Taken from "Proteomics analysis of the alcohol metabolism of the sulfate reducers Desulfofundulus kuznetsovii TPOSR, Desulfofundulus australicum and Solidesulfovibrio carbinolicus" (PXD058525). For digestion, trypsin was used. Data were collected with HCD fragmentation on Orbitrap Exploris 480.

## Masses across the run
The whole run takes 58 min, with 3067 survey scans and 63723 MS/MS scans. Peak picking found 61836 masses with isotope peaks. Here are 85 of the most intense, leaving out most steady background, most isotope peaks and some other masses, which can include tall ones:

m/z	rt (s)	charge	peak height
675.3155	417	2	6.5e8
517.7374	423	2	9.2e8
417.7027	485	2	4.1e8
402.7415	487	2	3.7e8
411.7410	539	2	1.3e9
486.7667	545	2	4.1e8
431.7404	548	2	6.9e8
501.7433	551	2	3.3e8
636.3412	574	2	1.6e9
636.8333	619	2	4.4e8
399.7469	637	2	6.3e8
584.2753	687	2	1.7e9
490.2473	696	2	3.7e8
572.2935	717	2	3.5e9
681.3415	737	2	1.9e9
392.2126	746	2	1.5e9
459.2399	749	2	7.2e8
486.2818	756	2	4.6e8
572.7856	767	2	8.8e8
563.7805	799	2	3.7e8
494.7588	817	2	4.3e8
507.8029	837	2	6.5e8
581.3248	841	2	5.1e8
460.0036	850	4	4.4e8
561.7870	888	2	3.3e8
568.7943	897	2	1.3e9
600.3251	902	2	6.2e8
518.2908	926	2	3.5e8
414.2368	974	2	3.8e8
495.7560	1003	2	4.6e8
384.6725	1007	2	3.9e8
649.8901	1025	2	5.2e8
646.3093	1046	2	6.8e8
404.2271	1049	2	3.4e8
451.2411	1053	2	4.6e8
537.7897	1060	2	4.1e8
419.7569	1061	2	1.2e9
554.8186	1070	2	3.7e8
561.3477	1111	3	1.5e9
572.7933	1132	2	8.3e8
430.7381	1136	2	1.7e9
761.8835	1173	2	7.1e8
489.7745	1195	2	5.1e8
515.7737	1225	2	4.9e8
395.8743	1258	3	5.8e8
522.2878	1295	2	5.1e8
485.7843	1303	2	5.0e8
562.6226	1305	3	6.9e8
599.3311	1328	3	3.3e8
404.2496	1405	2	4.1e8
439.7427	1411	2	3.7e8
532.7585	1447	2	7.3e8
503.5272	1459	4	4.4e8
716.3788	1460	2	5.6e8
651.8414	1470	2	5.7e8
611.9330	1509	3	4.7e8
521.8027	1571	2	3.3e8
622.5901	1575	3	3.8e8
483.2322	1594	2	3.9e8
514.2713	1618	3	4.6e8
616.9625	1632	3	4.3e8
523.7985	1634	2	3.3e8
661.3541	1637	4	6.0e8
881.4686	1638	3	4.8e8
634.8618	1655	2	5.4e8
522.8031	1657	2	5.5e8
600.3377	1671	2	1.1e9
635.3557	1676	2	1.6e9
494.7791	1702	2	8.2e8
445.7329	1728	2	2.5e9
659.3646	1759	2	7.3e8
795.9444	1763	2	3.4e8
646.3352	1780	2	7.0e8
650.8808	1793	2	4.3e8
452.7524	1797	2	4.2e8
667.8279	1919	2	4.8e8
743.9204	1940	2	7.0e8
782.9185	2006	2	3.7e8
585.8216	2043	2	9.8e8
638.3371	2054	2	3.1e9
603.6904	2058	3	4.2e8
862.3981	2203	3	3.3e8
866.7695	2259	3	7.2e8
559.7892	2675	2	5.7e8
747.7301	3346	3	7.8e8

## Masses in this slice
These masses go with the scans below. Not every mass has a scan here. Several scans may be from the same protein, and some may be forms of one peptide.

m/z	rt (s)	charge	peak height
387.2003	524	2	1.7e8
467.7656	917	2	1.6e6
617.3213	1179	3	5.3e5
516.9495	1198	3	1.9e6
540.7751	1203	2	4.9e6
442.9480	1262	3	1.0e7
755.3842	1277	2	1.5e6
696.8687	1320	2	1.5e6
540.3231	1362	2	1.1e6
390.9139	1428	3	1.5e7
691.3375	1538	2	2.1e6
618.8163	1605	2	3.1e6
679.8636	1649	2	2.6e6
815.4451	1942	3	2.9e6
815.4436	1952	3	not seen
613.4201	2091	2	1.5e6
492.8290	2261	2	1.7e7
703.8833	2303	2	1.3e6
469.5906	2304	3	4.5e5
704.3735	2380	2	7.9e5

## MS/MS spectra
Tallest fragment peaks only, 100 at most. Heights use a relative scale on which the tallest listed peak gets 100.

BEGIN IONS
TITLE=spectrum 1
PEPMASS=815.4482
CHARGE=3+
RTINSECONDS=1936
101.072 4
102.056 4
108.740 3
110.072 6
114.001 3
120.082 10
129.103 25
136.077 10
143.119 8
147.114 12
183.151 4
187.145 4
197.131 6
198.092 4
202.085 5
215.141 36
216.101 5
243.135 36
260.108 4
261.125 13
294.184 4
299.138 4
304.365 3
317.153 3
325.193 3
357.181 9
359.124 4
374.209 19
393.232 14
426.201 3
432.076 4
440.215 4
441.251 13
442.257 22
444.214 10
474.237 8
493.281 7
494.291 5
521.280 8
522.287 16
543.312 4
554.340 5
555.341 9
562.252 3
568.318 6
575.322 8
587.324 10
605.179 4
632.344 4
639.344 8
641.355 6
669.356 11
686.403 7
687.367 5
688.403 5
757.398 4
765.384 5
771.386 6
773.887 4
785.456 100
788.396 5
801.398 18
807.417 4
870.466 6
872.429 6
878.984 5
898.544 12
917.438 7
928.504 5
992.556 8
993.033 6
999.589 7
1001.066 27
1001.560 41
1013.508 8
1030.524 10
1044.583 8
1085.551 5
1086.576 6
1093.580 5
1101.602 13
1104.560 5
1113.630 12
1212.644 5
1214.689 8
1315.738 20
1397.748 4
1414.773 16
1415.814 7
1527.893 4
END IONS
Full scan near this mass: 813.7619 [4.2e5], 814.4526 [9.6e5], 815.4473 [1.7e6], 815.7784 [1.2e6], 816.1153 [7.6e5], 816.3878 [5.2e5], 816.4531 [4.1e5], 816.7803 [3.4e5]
Match: LENSPFTQIVTTNTIPLNDKAK, 99%
Fragment ions: 147.11 is y1; 575.32 is y5; 688.40 is y6; 785.46 is y7; 393.23 is y7(2+); 898.54 is y8; 999.59 is y9; 1113.63 is y10; 1214.69 is y11; 1315.74 is y12; 1414.77 is y13; 1527.89 is y14; 878.98 is y16(2+); 1001.07 is y18(2+); 1044.58 is y19(2+); 1101.60 is y20(2+); 243.14 is b2; 357.18 is b3; 444.21 is b4; 917.44 is b8; 1030.52 is b9; 129.10 is y1-18; 1397.75 is y13-17; 992.56 is y18-17(2+); 426.20 is b4-18; 771.39 is b7-18; 1013.51 is b9-17; 1212.64 is b11-18; 215.14 is a2; 202.09 is internal-NS; 216.10 is internal-TN; 299.14 is internal-NSP; 325.19 is internal-PLN; 440.22 is internal-PLND; 474.24 is internal-PFTQ; 568.32 is internal-PLNDK; 587.32 is internal-PFTQI; 101.07 is imm Q; 102.06 is imm E; 120.08 is imm F; 1001.56 is y18(2+) iso1

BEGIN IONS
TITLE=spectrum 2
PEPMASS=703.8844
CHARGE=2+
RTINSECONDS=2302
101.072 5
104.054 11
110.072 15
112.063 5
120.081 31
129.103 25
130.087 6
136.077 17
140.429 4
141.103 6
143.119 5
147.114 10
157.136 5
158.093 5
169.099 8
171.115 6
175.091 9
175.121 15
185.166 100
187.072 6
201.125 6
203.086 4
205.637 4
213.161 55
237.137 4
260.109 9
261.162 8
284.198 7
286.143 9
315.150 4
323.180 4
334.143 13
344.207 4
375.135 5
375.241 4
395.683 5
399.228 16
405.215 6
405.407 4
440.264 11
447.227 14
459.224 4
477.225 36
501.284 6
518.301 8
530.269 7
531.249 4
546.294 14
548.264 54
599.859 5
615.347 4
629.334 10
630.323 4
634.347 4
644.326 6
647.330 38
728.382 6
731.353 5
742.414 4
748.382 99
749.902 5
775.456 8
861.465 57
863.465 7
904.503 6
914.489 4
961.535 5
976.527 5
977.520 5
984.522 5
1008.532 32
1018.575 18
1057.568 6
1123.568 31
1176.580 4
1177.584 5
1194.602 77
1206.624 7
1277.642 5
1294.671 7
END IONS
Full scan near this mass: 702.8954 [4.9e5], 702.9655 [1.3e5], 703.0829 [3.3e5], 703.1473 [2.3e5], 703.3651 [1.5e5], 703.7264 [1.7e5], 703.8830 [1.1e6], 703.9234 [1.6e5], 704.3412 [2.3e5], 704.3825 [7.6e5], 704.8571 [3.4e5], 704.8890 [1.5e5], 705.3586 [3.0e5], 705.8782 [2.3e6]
Match: LVADFLTVAGMNR, 99%
Fragment ions: 175.12 is y1; 477.23 is y4; 548.26 is y5; 647.33 is y6; 748.38 is y7; 861.47 is y8; 1008.53 is y9; 1123.57 is y10; 1194.60 is y11; 213.16 is b2; 284.20 is b3; 399.23 is b4; 546.29 is b5; 158.09 is y1-17; 731.35 is y7-17; 1176.58 is y11-18; 1177.58 is y11-17; 742.41 is b7-18; 185.17 is a2; 518.30 is a5; 143.12 is internal-VA-28; 171.12 is internal-VA; 187.07 is internal-AD; 201.13 is internal-TV; 260.11 is internal-AGM; 261.16 is internal-FL; 286.14 is internal-VAD; 334.14 is internal-ADF; 447.23 is internal-ADFL; 104.05 is imm M; 120.08 is imm F

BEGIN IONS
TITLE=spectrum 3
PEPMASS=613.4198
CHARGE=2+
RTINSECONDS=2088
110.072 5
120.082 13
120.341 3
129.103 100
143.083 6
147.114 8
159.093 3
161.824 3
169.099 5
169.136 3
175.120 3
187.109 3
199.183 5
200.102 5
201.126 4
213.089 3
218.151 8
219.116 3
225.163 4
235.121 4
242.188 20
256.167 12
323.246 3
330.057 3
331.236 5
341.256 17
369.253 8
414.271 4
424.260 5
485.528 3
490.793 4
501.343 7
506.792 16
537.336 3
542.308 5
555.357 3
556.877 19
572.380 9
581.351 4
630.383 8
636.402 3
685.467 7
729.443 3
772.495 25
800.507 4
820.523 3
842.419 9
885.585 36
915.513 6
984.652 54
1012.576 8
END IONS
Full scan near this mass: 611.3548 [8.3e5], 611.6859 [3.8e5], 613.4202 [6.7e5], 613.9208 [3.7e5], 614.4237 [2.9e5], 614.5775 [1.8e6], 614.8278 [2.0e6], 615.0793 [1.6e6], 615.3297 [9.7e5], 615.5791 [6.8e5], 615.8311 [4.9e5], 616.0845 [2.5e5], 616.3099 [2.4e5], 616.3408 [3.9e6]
Match: IKVLSIAGLLAK, 99%
Fragment ions: 147.11 is y1; 218.15 is y2; 331.24 is y3; 501.34 is y5; 572.38 is y6; 685.47 is y7; 772.50 is y8; 885.59 is y9; 984.65 is y10; 556.88 is y11(2+); 242.19 is b2; 341.26 is b3; 129.10 is y1-18; 201.13 is y2-17; 555.36 is y6-17; 225.16 is b2-17; 323.25 is b3-18

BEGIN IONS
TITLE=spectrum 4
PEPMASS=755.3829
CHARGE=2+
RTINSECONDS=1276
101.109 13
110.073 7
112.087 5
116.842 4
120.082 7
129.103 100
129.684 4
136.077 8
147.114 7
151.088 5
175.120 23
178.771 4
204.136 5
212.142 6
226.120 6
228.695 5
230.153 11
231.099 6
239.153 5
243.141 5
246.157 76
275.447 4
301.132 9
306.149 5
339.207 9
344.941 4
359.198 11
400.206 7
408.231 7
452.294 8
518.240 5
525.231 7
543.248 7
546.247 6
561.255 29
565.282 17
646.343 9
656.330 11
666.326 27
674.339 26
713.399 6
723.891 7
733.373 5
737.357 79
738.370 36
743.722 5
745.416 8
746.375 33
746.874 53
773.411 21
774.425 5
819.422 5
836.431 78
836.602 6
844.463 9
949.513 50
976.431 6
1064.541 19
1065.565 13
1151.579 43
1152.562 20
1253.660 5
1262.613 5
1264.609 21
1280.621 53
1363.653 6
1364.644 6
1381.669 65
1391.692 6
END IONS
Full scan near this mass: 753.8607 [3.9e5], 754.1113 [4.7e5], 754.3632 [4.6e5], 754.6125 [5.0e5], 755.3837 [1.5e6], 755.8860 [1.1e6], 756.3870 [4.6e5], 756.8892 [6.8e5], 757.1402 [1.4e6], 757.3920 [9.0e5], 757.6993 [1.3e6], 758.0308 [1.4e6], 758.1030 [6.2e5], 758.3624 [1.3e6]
Match: KTESDIVATGFDAR, 99%
Fragment ions: 175.12 is y1; 246.16 is y2; 565.28 is y5; 666.33 is y6; 737.36 is y7; 836.43 is y8; 949.51 is y9; 1064.54 is y10; 1151.58 is y11; 1280.62 is y12; 1381.67 is y13; 230.15 is b2; 359.20 is b3; 561.26 is b5; 674.34 is b6; 773.41 is b7; 1264.61 is b12; 1262.61 is y12-18; 1363.65 is y13-18; 1364.64 is y13-17; 212.14 is b2-18; 543.25 is b5-18; 656.33 is b6-18; 101.11 is a1; 646.34 is a6; 745.42 is a7; 746.38 is p-18(2+); 746.87 is p-17(2+); 231.10 is internal-TE; 306.15 is internal-TGF; 112.09 is imm R-17; 120.08 is imm F

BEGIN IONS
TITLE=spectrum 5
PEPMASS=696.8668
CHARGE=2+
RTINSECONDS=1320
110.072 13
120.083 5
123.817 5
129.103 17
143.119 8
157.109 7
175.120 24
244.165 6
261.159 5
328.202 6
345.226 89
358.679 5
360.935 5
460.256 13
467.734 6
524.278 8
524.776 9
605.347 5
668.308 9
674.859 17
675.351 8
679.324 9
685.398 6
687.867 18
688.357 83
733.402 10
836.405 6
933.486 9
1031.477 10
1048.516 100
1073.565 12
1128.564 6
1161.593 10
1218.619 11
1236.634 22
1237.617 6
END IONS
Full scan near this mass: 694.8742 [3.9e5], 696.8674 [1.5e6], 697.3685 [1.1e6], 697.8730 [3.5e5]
Match: RYTLAQAEDLGR, 99%
Fragment ions: 175.12 is y1; 345.23 is y3; 460.26 is y4; 1073.57 is y10; 1236.63 is y11; 605.35 is b5; 733.40 is b6; 933.49 is b8; 1048.52 is b9; 1161.59 is b10; 1218.62 is b11; 157.11 is y1-18; 328.20 is y3-17; 1031.48 is b9-17; 687.87 is p-18(2+); 688.36 is p-17(2+)

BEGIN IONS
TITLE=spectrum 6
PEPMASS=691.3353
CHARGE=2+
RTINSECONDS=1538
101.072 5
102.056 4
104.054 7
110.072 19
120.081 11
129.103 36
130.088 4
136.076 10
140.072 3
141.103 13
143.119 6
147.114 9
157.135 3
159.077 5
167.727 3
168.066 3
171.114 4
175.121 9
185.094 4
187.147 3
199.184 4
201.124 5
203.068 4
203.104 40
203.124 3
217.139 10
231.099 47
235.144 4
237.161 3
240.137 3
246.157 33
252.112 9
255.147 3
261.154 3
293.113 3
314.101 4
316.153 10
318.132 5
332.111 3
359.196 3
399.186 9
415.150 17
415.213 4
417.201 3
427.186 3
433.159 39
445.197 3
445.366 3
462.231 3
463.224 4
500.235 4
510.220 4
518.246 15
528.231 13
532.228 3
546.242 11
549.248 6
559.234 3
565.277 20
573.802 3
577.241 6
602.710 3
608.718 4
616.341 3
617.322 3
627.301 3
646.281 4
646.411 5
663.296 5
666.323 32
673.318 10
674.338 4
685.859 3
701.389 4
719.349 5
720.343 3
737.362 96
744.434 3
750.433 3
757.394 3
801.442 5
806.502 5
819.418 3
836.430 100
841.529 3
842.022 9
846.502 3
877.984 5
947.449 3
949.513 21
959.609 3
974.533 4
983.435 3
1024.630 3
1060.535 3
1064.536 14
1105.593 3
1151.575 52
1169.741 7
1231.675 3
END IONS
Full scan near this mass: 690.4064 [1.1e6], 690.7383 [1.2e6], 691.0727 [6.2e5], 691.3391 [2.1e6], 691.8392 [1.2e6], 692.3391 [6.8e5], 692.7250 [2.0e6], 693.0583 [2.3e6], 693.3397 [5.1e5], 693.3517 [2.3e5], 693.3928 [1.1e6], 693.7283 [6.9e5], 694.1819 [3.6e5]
Relative to scan 4, this peptide measures about 128.10 Da lighter. Recurring here: that scan's y2, y5, y6, y7, y8, y9, y10 and y11. Shifted by that mass: scan 4's b3 to 231.10 (b2 here), b5 to 433.16 (b4 here), b6 to 546.24 (b5 here).
Match: TESDIVATGFDAR, 99%
Fragment ions: 175.12 is y1; 246.16 is y2; 565.28 is y5; 666.32 is y6; 737.36 is y7; 836.43 is y8; 949.51 is y9; 1064.54 is y10; 1151.58 is y11; 231.10 is b2; 318.13 is b3; 433.16 is b4; 546.24 is b5; 719.35 is y7-18; 415.15 is b4-18; 528.23 is b5-18; 627.30 is b6-18; 203.10 is a2; 518.25 is a5; 143.12 is internal-VA-28; 159.08 is internal-TG; 171.11 is internal-VA; 203.07 is internal-SD; 314.10 is internal-ESD-18; 316.15 is internal-SDI; 332.11 is internal-ESD; 445.20 is internal-ESDI; 102.06 is imm E; 120.08 is imm F

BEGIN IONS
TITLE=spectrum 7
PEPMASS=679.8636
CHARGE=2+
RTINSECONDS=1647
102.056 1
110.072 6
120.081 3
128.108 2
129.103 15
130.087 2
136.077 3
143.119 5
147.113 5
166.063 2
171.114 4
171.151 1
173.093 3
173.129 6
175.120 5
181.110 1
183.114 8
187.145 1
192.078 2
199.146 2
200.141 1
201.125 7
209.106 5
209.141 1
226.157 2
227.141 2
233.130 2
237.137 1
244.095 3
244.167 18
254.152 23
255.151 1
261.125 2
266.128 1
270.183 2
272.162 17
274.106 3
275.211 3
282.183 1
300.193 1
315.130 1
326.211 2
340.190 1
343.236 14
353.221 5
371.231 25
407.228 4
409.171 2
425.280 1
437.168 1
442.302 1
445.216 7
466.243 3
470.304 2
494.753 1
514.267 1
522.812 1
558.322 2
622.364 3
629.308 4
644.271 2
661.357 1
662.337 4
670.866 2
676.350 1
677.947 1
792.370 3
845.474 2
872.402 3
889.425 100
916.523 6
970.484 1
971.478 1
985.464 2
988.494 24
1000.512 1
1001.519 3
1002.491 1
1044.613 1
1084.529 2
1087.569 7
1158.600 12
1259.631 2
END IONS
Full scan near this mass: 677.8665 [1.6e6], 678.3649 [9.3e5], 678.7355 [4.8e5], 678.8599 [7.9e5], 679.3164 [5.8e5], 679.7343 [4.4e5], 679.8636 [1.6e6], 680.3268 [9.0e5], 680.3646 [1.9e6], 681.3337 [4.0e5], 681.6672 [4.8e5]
Match: VTAVVPYYGYAR, 99%
Fragment ions: 175.12 is y1; 466.24 is y4; 629.31 is y5; 792.37 is y6; 889.43 is y7; 445.22 is y7(2+); 988.49 is y8; 494.75 is y8(2+); 1087.57 is y9; 1158.60 is y10; 201.13 is b2; 272.16 is b3; 371.23 is b4; 470.30 is b5; 872.40 is y7-17; 971.48 is y8-17; 183.11 is b2-18; 254.15 is b3-18; 353.22 is b4-18; 173.13 is a2; 244.17 is a3; 343.24 is a4; 442.30 is a5; 143.12 is internal-AV-28; 171.11 is internal-AV; 171.15 is internal-VV-28; 173.09 is internal-TA; 199.15 is internal-VV; 233.13 is internal-PY-28; 261.13 is internal-PY; 270.18 is internal-AVV; 644.27 is internal-PYYGY; 136.08 is imm Y

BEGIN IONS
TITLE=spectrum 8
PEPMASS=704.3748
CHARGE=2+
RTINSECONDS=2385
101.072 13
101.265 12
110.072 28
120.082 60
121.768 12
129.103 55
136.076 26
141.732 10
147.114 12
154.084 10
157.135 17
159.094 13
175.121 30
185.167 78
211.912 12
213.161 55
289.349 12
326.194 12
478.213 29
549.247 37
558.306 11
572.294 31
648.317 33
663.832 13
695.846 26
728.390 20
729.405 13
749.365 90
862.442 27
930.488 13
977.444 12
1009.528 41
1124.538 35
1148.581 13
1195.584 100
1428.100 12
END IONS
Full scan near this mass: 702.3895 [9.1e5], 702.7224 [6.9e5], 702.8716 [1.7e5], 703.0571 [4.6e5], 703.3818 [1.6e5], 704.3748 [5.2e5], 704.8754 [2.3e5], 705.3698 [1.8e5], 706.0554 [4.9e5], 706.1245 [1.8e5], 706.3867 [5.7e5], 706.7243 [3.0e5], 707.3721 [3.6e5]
Against scan 2, this peptide measures about 0.98 Da heavier. Recurring here: scan 2's b2 and y1. Shifted by that mass: that scan's y4 to 478.21, y5 to 549.25, y6 to 648.32, y7 to 749.37, y8 to 862.44.
Match: LVADFLTVAGMN[+0.9840]R, 95%
Fragment ions: 175.12 is y1; 478.21 is y4; 549.25 is y5; 648.32 is y6; 749.37 is y7; 862.44 is y8; 1009.53 is y9; 1124.54 is y10; 1195.58 is y11; 213.16 is b2; 185.17 is a2; 695.85 is p-17(2+); 120.08 is imm F

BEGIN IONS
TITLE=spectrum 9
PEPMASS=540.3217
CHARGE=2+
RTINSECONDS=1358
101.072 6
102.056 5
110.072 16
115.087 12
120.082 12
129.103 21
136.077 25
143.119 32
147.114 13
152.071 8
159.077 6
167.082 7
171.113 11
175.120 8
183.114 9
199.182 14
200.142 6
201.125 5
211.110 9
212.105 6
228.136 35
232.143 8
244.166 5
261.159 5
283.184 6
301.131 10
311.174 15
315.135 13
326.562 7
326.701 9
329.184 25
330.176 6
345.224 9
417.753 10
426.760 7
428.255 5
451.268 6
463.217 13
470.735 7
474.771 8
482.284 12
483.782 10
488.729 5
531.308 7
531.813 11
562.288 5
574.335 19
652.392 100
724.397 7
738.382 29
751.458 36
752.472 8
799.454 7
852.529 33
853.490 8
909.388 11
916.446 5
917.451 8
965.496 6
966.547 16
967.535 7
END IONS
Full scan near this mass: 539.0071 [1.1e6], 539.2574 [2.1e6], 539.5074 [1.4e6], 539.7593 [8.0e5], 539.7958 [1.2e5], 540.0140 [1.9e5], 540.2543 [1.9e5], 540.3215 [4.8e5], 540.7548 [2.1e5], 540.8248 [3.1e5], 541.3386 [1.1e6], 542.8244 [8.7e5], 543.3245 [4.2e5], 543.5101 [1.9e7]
Match: LNTVLGHLGR, 99%
Fragment ions: 175.12 is y1; 232.14 is y2; 345.22 is y3; 482.28 is y4; 652.39 is y6; 326.70 is y6(2+); 751.46 is y7; 426.76 is y8(2+); 966.55 is y9; 483.78 is y9(2+); 228.14 is b2; 329.18 is b3; 428.26 is b4; 417.75 is y8-18(2+); 474.77 is y9-18(2+); 211.11 is b2-17; 311.17 is b3-18; 200.14 is a2; 531.31 is p-18(2+); 531.81 is p-17(2+); 143.12 is internal-LG-28; 171.11 is internal-LG; 183.11 is internal-TV-18; 201.13 is internal-TV; 110.07 is imm H

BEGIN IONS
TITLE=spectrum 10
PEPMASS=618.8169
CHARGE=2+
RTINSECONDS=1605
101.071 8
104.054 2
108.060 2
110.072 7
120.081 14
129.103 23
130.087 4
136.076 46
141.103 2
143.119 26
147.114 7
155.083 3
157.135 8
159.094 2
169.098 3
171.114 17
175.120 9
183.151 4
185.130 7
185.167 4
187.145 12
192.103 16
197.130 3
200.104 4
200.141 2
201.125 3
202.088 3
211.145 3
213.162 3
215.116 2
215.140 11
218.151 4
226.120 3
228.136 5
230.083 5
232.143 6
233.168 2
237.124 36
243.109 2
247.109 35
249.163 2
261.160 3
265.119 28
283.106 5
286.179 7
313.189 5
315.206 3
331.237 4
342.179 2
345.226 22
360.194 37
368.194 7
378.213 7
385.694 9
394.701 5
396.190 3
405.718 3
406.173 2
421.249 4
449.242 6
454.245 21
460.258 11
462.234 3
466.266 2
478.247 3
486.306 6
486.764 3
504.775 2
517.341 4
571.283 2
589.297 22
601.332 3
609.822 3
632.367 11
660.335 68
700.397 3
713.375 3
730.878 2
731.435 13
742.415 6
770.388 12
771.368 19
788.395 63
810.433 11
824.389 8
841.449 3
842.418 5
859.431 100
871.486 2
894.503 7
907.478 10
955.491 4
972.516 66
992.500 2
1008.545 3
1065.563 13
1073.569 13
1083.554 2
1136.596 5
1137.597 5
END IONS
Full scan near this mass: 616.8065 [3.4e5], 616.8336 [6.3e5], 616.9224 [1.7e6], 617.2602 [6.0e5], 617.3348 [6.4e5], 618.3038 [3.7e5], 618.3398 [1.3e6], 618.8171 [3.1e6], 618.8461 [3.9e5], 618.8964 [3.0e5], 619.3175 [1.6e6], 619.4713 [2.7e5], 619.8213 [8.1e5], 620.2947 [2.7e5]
Compared with scan 5, this peptide measures about 156.10 Da lighter. Recurring here: scan 5's y1, y3, y4 and y10. Moved by the same mass: that scan's b5 to 449.24 (b4 here).
Match: YTLAQAEDLGR, 99%
Fragment ions: 175.12 is y1; 232.14 is y2; 345.23 is y3; 460.26 is y4; 589.30 is y5; 660.34 is y6; 788.40 is y7; 394.70 is y7(2+); 859.43 is y8; 972.52 is y9; 486.76 is y9(2+); 1073.57 is y10; 265.12 is b2; 449.24 is b4; 215.12 is y2-17; 571.28 is y5-18; 770.39 is y7-18; 771.37 is y7-17; 385.69 is y7-18(2+); 955.49 is y9-17; 478.25 is y9-17(2+); 247.11 is b2-18; 360.19 is b3-18; 237.12 is a2; 421.25 is a4; 143.12 is internal-LG-28; 157.14 is internal-LA-28; 171.11 is internal-LG; 185.13 is internal-LA; 187.15 is internal-TL-28; 197.13 is internal-TL-18; 200.10 is internal-AQ; 215.14 is internal-TL; 286.18 is internal-TLA; 313.19 is internal-LAQ; 101.07 is imm Q; 136.08 is imm Y

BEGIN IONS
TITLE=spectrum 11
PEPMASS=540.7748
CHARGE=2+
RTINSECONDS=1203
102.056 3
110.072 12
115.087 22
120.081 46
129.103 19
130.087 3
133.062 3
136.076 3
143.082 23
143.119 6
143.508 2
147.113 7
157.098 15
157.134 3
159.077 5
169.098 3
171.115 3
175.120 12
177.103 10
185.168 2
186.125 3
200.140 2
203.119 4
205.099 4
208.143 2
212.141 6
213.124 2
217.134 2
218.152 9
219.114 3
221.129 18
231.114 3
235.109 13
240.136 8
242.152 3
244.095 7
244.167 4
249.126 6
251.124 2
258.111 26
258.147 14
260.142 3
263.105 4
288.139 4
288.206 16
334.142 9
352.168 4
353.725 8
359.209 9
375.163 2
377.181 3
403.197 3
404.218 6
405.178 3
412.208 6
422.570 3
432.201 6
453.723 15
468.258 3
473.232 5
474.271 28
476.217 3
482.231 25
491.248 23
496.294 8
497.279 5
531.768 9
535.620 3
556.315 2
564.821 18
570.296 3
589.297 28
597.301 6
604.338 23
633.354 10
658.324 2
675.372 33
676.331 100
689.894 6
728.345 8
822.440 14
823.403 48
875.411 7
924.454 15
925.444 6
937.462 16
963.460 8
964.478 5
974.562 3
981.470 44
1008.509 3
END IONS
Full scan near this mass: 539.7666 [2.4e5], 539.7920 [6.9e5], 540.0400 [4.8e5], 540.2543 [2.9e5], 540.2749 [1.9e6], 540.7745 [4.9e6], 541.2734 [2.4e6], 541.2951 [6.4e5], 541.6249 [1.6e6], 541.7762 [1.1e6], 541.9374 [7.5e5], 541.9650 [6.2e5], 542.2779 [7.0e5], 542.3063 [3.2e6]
Match: VGTFSDGEIR, 99%
Fragment ions: 175.12 is y1; 288.21 is y2; 474.27 is y4; 589.30 is y5; 676.33 is y6; 823.40 is y7; 412.21 is y7(2+); 924.45 is y8; 981.47 is y9; 491.25 is y9(2+); 157.10 is b2; 258.15 is b3; 658.32 is y6-18; 403.20 is y7-18(2+); 453.72 is y8-18(2+); 963.46 is y9-18; 482.23 is y9-18(2+); 240.14 is b3-18; 129.10 is a2; 531.77 is p-18(2+); 159.08 is internal-GT; 221.13 is internal-TF-28; 231.11 is internal-TF-18; 235.11 is internal-FS; 249.13 is internal-TF; 102.06 is imm E; 120.08 is imm F

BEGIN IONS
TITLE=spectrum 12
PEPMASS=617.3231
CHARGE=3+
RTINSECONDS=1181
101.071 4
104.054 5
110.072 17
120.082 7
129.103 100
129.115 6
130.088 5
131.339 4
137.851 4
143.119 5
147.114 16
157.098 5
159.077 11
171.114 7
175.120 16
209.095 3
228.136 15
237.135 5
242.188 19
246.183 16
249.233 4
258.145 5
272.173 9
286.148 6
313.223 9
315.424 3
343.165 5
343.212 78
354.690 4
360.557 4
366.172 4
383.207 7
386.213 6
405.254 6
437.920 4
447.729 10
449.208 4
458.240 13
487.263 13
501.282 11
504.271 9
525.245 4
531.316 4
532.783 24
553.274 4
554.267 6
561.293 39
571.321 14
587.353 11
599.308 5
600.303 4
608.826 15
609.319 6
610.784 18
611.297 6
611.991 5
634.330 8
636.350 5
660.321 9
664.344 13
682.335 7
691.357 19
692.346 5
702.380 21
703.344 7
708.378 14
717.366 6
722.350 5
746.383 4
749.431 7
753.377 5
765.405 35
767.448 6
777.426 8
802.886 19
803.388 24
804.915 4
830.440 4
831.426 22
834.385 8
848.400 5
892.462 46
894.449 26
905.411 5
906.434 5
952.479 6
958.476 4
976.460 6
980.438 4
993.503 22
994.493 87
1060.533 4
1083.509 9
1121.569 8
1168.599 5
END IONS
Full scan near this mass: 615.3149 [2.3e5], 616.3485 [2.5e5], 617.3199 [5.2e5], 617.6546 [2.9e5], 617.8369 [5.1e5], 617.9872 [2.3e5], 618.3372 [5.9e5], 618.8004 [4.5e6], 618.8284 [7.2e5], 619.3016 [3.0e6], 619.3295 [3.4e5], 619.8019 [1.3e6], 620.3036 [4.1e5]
Match: RDAPNQAQAMHVIGDVK, 90%
Fragment ions: 147.11 is y1; 246.18 is y2; 531.32 is y5; 767.45 is y7; 1168.60 is y11; 554.27 is b5; 682.34 is b6; 753.38 is b7; 952.48 is b9; 1083.51 is b10; 610.78 is b11(2+); 660.32 is b12(2+); 802.89 is b15(2+); 129.10 is y1-18; 130.09 is y1-17; 749.43 is y7-18; 129.12 is a1; 101.07 is imm Q; 104.05 is imm M; 110.07 is imm H; 803.39 is b15(2+) iso1
Another precursor seems to contribute: LGGLEGHLDPAR, 2+, precursor 617.83. Ions: 171.11 is b2; 175.12 is y1; 228.14 is b3; 343.21 is y3; 458.24 is y4; 571.32 is y5; 664.34 is b7; 708.38 is y6; 765.41 is y7; 777.43 is b8; 892.46 is b9; 894.45 is y8; 1121.57 is y11

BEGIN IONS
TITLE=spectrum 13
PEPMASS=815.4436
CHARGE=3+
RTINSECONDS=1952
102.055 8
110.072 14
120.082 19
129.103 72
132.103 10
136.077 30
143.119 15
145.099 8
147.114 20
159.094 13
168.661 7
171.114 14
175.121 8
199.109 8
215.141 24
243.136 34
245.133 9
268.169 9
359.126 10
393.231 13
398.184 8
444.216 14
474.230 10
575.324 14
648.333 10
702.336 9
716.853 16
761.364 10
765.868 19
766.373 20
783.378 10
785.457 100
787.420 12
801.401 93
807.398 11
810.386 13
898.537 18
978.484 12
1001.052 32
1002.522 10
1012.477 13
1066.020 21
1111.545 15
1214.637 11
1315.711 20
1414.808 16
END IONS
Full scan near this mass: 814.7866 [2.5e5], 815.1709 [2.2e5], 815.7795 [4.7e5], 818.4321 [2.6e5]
Same precursor as scan 1 and at about the same time. The peaks in common include scan 1's b4, y1, y5, y7, y7(2+), y8, y12 and y18(2+).
Match: LENSPFTQIVTTNTIPLNDKAK, 90%
Fragment ions: 147.11 is y1; 575.32 is y5; 785.46 is y7; 393.23 is y7(2+); 898.54 is y8; 1315.71 is y12; 1414.81 is y13; 1001.05 is y18(2+); 243.14 is b2; 444.22 is b4; 129.10 is y1-18; 215.14 is a2; 102.06 is imm E; 120.08 is imm F

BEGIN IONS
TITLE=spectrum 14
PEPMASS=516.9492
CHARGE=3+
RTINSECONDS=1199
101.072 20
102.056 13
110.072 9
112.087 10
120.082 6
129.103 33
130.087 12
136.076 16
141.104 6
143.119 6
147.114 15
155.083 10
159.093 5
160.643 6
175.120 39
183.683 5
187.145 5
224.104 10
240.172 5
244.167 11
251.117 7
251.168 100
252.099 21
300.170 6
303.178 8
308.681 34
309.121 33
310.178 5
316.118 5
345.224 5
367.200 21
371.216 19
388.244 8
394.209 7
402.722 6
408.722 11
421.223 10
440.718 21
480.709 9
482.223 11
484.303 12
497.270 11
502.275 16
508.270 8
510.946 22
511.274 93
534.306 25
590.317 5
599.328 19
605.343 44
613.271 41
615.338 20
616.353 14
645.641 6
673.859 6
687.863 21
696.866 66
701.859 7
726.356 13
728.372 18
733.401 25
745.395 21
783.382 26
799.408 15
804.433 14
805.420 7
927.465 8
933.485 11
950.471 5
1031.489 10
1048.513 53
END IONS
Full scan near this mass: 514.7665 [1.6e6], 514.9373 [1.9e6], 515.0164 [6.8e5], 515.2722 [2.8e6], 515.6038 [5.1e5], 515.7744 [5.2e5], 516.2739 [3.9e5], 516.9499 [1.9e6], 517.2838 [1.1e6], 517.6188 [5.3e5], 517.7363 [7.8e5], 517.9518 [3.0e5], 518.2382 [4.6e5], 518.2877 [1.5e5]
Relative to scan 5, this peptide measures about 156.11 Da heavier. Shared peaks include scan 5's b5, b6, b8, b9 and y1. Shifted by that mass: that scan's y4 to 616.35 (y5 here).
Match: RYTLAQAEDLGRR, 99%
Fragment ions: 175.12 is y1; 388.24 is y3; 251.17 is y4(2+); 616.35 is y5; 308.68 is y5(2+); 745.40 is y6; 408.72 is y7(2+); 508.27 is y9(2+); 615.34 is y11(2+); 696.87 is y12(2+); 421.22 is b3; 534.31 is b4; 605.34 is b5; 303.18 is b5(2+); 733.40 is b6; 367.20 is b6(2+); 804.43 is b7; 402.72 is b7(2+); 933.49 is b8; 1048.51 is b9; 687.86 is b12(2+); 371.22 is y3-17; 484.30 is y4-17; 599.33 is y5-17; 300.17 is y5-17(2+); 728.37 is y6-17; 799.41 is y7-17; 927.47 is y8-17; 394.21 is b7-17(2+); 1031.49 is b9-17; 510.95 is p-18(3+); 511.27 is p-17(3+); 316.12 is internal-AED; 101.07 is imm Q; 102.06 is imm E; 112.09 is imm R-17; 136.08 is imm Y

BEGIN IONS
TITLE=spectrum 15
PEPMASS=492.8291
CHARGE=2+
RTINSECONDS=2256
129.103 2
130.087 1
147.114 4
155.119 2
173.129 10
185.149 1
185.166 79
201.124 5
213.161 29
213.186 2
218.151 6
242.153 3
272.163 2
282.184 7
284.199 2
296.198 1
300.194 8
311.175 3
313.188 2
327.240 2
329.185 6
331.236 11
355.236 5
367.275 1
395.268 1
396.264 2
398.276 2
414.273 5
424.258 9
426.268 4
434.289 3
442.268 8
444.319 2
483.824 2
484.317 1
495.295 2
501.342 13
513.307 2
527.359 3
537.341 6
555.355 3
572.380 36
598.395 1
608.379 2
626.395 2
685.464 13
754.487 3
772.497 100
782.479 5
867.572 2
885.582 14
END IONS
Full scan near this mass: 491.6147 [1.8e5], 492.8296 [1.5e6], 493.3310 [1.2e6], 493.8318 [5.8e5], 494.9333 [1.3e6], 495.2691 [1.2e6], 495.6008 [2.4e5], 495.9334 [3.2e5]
Compared with scan 3, this peptide measures about 241.18 Da lighter. Recurring here: scan 3's y1, y2, y3, y5, y6, y7, y8 and y9.
Match: VLSIAGLLAK, 99%
Fragment ions: 147.11 is y1; 218.15 is y2; 331.24 is y3; 444.32 is y4; 501.34 is y5; 572.38 is y6; 685.46 is y7; 772.50 is y8; 885.58 is y9; 213.16 is b2; 300.19 is b3; 484.32 is b5; 129.10 is y1-18; 130.09 is y1-17; 201.12 is y2-17; 555.36 is y6-17; 754.49 is y8-18; 867.57 is y9-18; 434.29 is y9-18(2+); 282.18 is b3-18; 395.27 is b4-18; 185.17 is a2; 483.82 is p-18(2+); 242.15 is internal-IAG; 272.16 is internal-SIA; 284.20 is internal-GLL; 329.19 is internal-SIAG; 355.24 is internal-IAGL

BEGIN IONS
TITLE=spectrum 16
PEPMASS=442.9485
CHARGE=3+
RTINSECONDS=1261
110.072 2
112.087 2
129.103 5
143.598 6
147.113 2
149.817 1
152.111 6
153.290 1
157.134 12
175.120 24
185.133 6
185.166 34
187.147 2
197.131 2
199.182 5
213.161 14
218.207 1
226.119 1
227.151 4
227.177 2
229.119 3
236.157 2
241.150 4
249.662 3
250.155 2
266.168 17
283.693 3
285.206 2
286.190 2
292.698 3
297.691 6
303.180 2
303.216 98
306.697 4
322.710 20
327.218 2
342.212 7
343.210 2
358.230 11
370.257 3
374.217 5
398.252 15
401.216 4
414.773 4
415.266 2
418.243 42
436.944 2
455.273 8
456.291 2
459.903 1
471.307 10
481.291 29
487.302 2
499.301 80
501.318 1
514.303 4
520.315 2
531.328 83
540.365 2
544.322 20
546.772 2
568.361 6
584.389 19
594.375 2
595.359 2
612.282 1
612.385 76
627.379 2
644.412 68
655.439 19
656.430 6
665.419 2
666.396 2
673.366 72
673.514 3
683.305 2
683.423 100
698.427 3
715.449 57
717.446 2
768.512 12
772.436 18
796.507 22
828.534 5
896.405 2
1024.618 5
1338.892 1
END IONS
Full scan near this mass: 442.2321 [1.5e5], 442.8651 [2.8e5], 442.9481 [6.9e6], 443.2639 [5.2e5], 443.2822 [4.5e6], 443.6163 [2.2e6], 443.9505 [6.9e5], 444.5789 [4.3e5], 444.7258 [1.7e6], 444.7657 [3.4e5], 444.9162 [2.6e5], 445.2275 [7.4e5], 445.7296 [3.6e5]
Match: RLGATLAIIDKR, 99%
Fragment ions: 175.12 is y1; 303.22 is y2; 152.11 is y2(2+); 418.24 is y3; 531.33 is y4; 266.17 is y4(2+); 644.41 is y5; 322.71 is y5(2+); 715.45 is y6; 358.23 is y6(2+); 828.53 is y7; 414.77 is y7(2+); 327.22 is b3; 398.25 is b4; 499.30 is b5; 250.16 is b5(2+); 612.39 is b6; 306.70 is b6(2+); 683.42 is b7; 342.21 is b7(2+); 796.51 is b8; 1024.62 is b10; 285.21 is y2-18; 286.19 is y2-17; 143.60 is y2-17(2+); 401.22 is y3-17; 514.30 is y4-17; 698.43 is y6-17; 456.29 is y8-18(2+); 520.32 is y10-18(2+); 481.29 is b5-18; 241.15 is b5-18(2+); 594.38 is b6-18; 595.36 is b6-17; 297.69 is b6-18(2+); 665.42 is b7-18; 666.40 is b7-17; 370.26 is a4; 471.31 is a5; 584.39 is a6; 768.51 is a8; 436.94 is p-18(3+); 199.18 is internal-II-28; 227.18 is internal-II; 229.12 is internal-ID; 112.09 is imm R-17

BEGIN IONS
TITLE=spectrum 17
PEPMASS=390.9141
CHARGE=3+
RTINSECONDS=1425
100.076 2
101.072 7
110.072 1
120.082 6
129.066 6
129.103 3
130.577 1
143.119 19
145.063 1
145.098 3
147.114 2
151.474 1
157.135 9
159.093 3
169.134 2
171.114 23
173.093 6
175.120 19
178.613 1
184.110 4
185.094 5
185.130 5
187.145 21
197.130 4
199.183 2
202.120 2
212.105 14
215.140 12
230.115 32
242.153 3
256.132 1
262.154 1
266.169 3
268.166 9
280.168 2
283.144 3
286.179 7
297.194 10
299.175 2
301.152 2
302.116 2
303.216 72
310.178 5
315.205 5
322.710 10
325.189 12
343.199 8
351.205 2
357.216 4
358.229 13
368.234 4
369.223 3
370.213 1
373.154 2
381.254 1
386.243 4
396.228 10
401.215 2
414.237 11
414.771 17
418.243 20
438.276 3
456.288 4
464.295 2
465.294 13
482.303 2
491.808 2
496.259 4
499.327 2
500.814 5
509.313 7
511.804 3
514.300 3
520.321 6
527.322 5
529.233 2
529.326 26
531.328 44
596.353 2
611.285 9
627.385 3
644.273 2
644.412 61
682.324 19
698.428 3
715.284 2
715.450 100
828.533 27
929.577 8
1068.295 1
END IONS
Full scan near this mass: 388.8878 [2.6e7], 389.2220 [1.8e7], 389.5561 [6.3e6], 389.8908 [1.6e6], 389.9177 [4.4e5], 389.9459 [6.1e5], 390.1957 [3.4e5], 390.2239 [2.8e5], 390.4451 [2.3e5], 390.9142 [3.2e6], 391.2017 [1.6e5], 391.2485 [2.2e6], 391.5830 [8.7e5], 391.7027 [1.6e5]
Compared with scan 16, the neutral mass is about 156.10 Da lighter. The peaks in common include scan 16's y4, y4(2+), y5, y5(2+), y6, y6(2+), y7 and y7(2+). Moved by the same mass: that scan's b3 to 171.11 (b2 here), b4 to 242.15 (b3 here), b5 to 343.20 (b4 here), b6 to 456.29 (b5 here), b7 to 527.32 (b6 here).
Match: LGATLAIIDKR, 99%
Fragment ions: 175.12 is y1; 303.22 is y2; 418.24 is y3; 531.33 is y4; 266.17 is y4(2+); 644.41 is y5; 322.71 is y5(2+); 715.45 is y6; 358.23 is y6(2+); 828.53 is y7; 414.77 is y7(2+); 929.58 is y8; 465.29 is y8(2+); 500.81 is y9(2+); 529.33 is y10(2+); 171.11 is b2; 242.15 is b3; 343.20 is b4; 456.29 is b5; 527.32 is b6; 401.22 is y3-17; 514.30 is y4-17; 627.39 is y5-17; 698.43 is y6-17; 491.81 is y9-18(2+); 520.32 is y10-18(2+); 325.19 is b4-18; 438.28 is b5-18; 509.31 is b6-18; 143.12 is a2; 315.21 is a4; 499.33 is a6; 101.07 is internal-GA-28; 129.07 is internal-GA; 145.10 is internal-AT-28; 157.14 is internal-LA-28; 173.09 is internal-AT; 185.13 is internal-LA; 187.15 is internal-TL-28; 197.13 is internal-TL-18; 212.11 is internal-GAT-18; 215.14 is internal-TL; 230.12 is internal-GAT; 268.17 is internal-ATL-18; 286.18 is internal-ATL; 357.22 is internal-IDK

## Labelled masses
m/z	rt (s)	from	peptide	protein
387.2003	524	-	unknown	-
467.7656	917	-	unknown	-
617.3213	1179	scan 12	RDAPNQAQAMHVIGDVK	prs
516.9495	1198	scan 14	RYTLAQAEDLGRR	Methyltransferase (A0A4V0YQU0)
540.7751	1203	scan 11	VGTFSDGEIR	prs
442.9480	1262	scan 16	RLGATLAIIDKR	prs
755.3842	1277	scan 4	KTESDIVATGFDAR	Methyltransferase (A0A4V0YQU0)
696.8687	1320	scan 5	RYTLAQAEDLGR	Methyltransferase (A0A4V0YQU0)
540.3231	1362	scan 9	LNTVLGHLGR	Methyltransferase (A0A4V0YQU0)
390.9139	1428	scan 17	LGATLAIIDKR	prs
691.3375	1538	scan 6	TESDIVATGFDAR	Methyltransferase (A0A4V0YQU0)
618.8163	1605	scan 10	YTLAQAEDLGR	Methyltransferase (A0A4V0YQU0)
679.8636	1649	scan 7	VTAVVPYYGYAR	prs
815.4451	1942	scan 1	LENSPFTQIVTTNTIPLNDKAK	prs
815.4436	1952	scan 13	LENSPFTQIVTTNTIPLNDKAK	prs
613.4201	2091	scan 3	IKVLSIAGLLAK	prs
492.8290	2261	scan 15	VLSIAGLLAK	prs
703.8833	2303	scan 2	LVADFLTVAGMNR	prs
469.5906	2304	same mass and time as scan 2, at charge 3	LVADFLTVAGMNR	prs
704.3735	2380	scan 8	LVADFLTVAGMN[+0.9840]R	prs

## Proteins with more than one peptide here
- Scans 1, 2, 3, 7, 8, 11, 12, 13, 15, 16 and 17: 9 peptides of Ribose-phosphate pyrophosphokinase (prs, A0A4V0YQP3, Solidesulfovibrio carbinolicus). These scans cover residues 34-43, 87-98, 113-125, 184-212, 261-282 and 287-298 of its 314 residues.
- Scans 4, 5, 6, 9, 10 and 14: 6 peptides of Methyltransferase (C3Y92_09650, A0A4V0YQU0, Solidesulfovibrio carbinolicus). These scans cover residues 164-176, 206-219 and 223-232 of its 253 residues.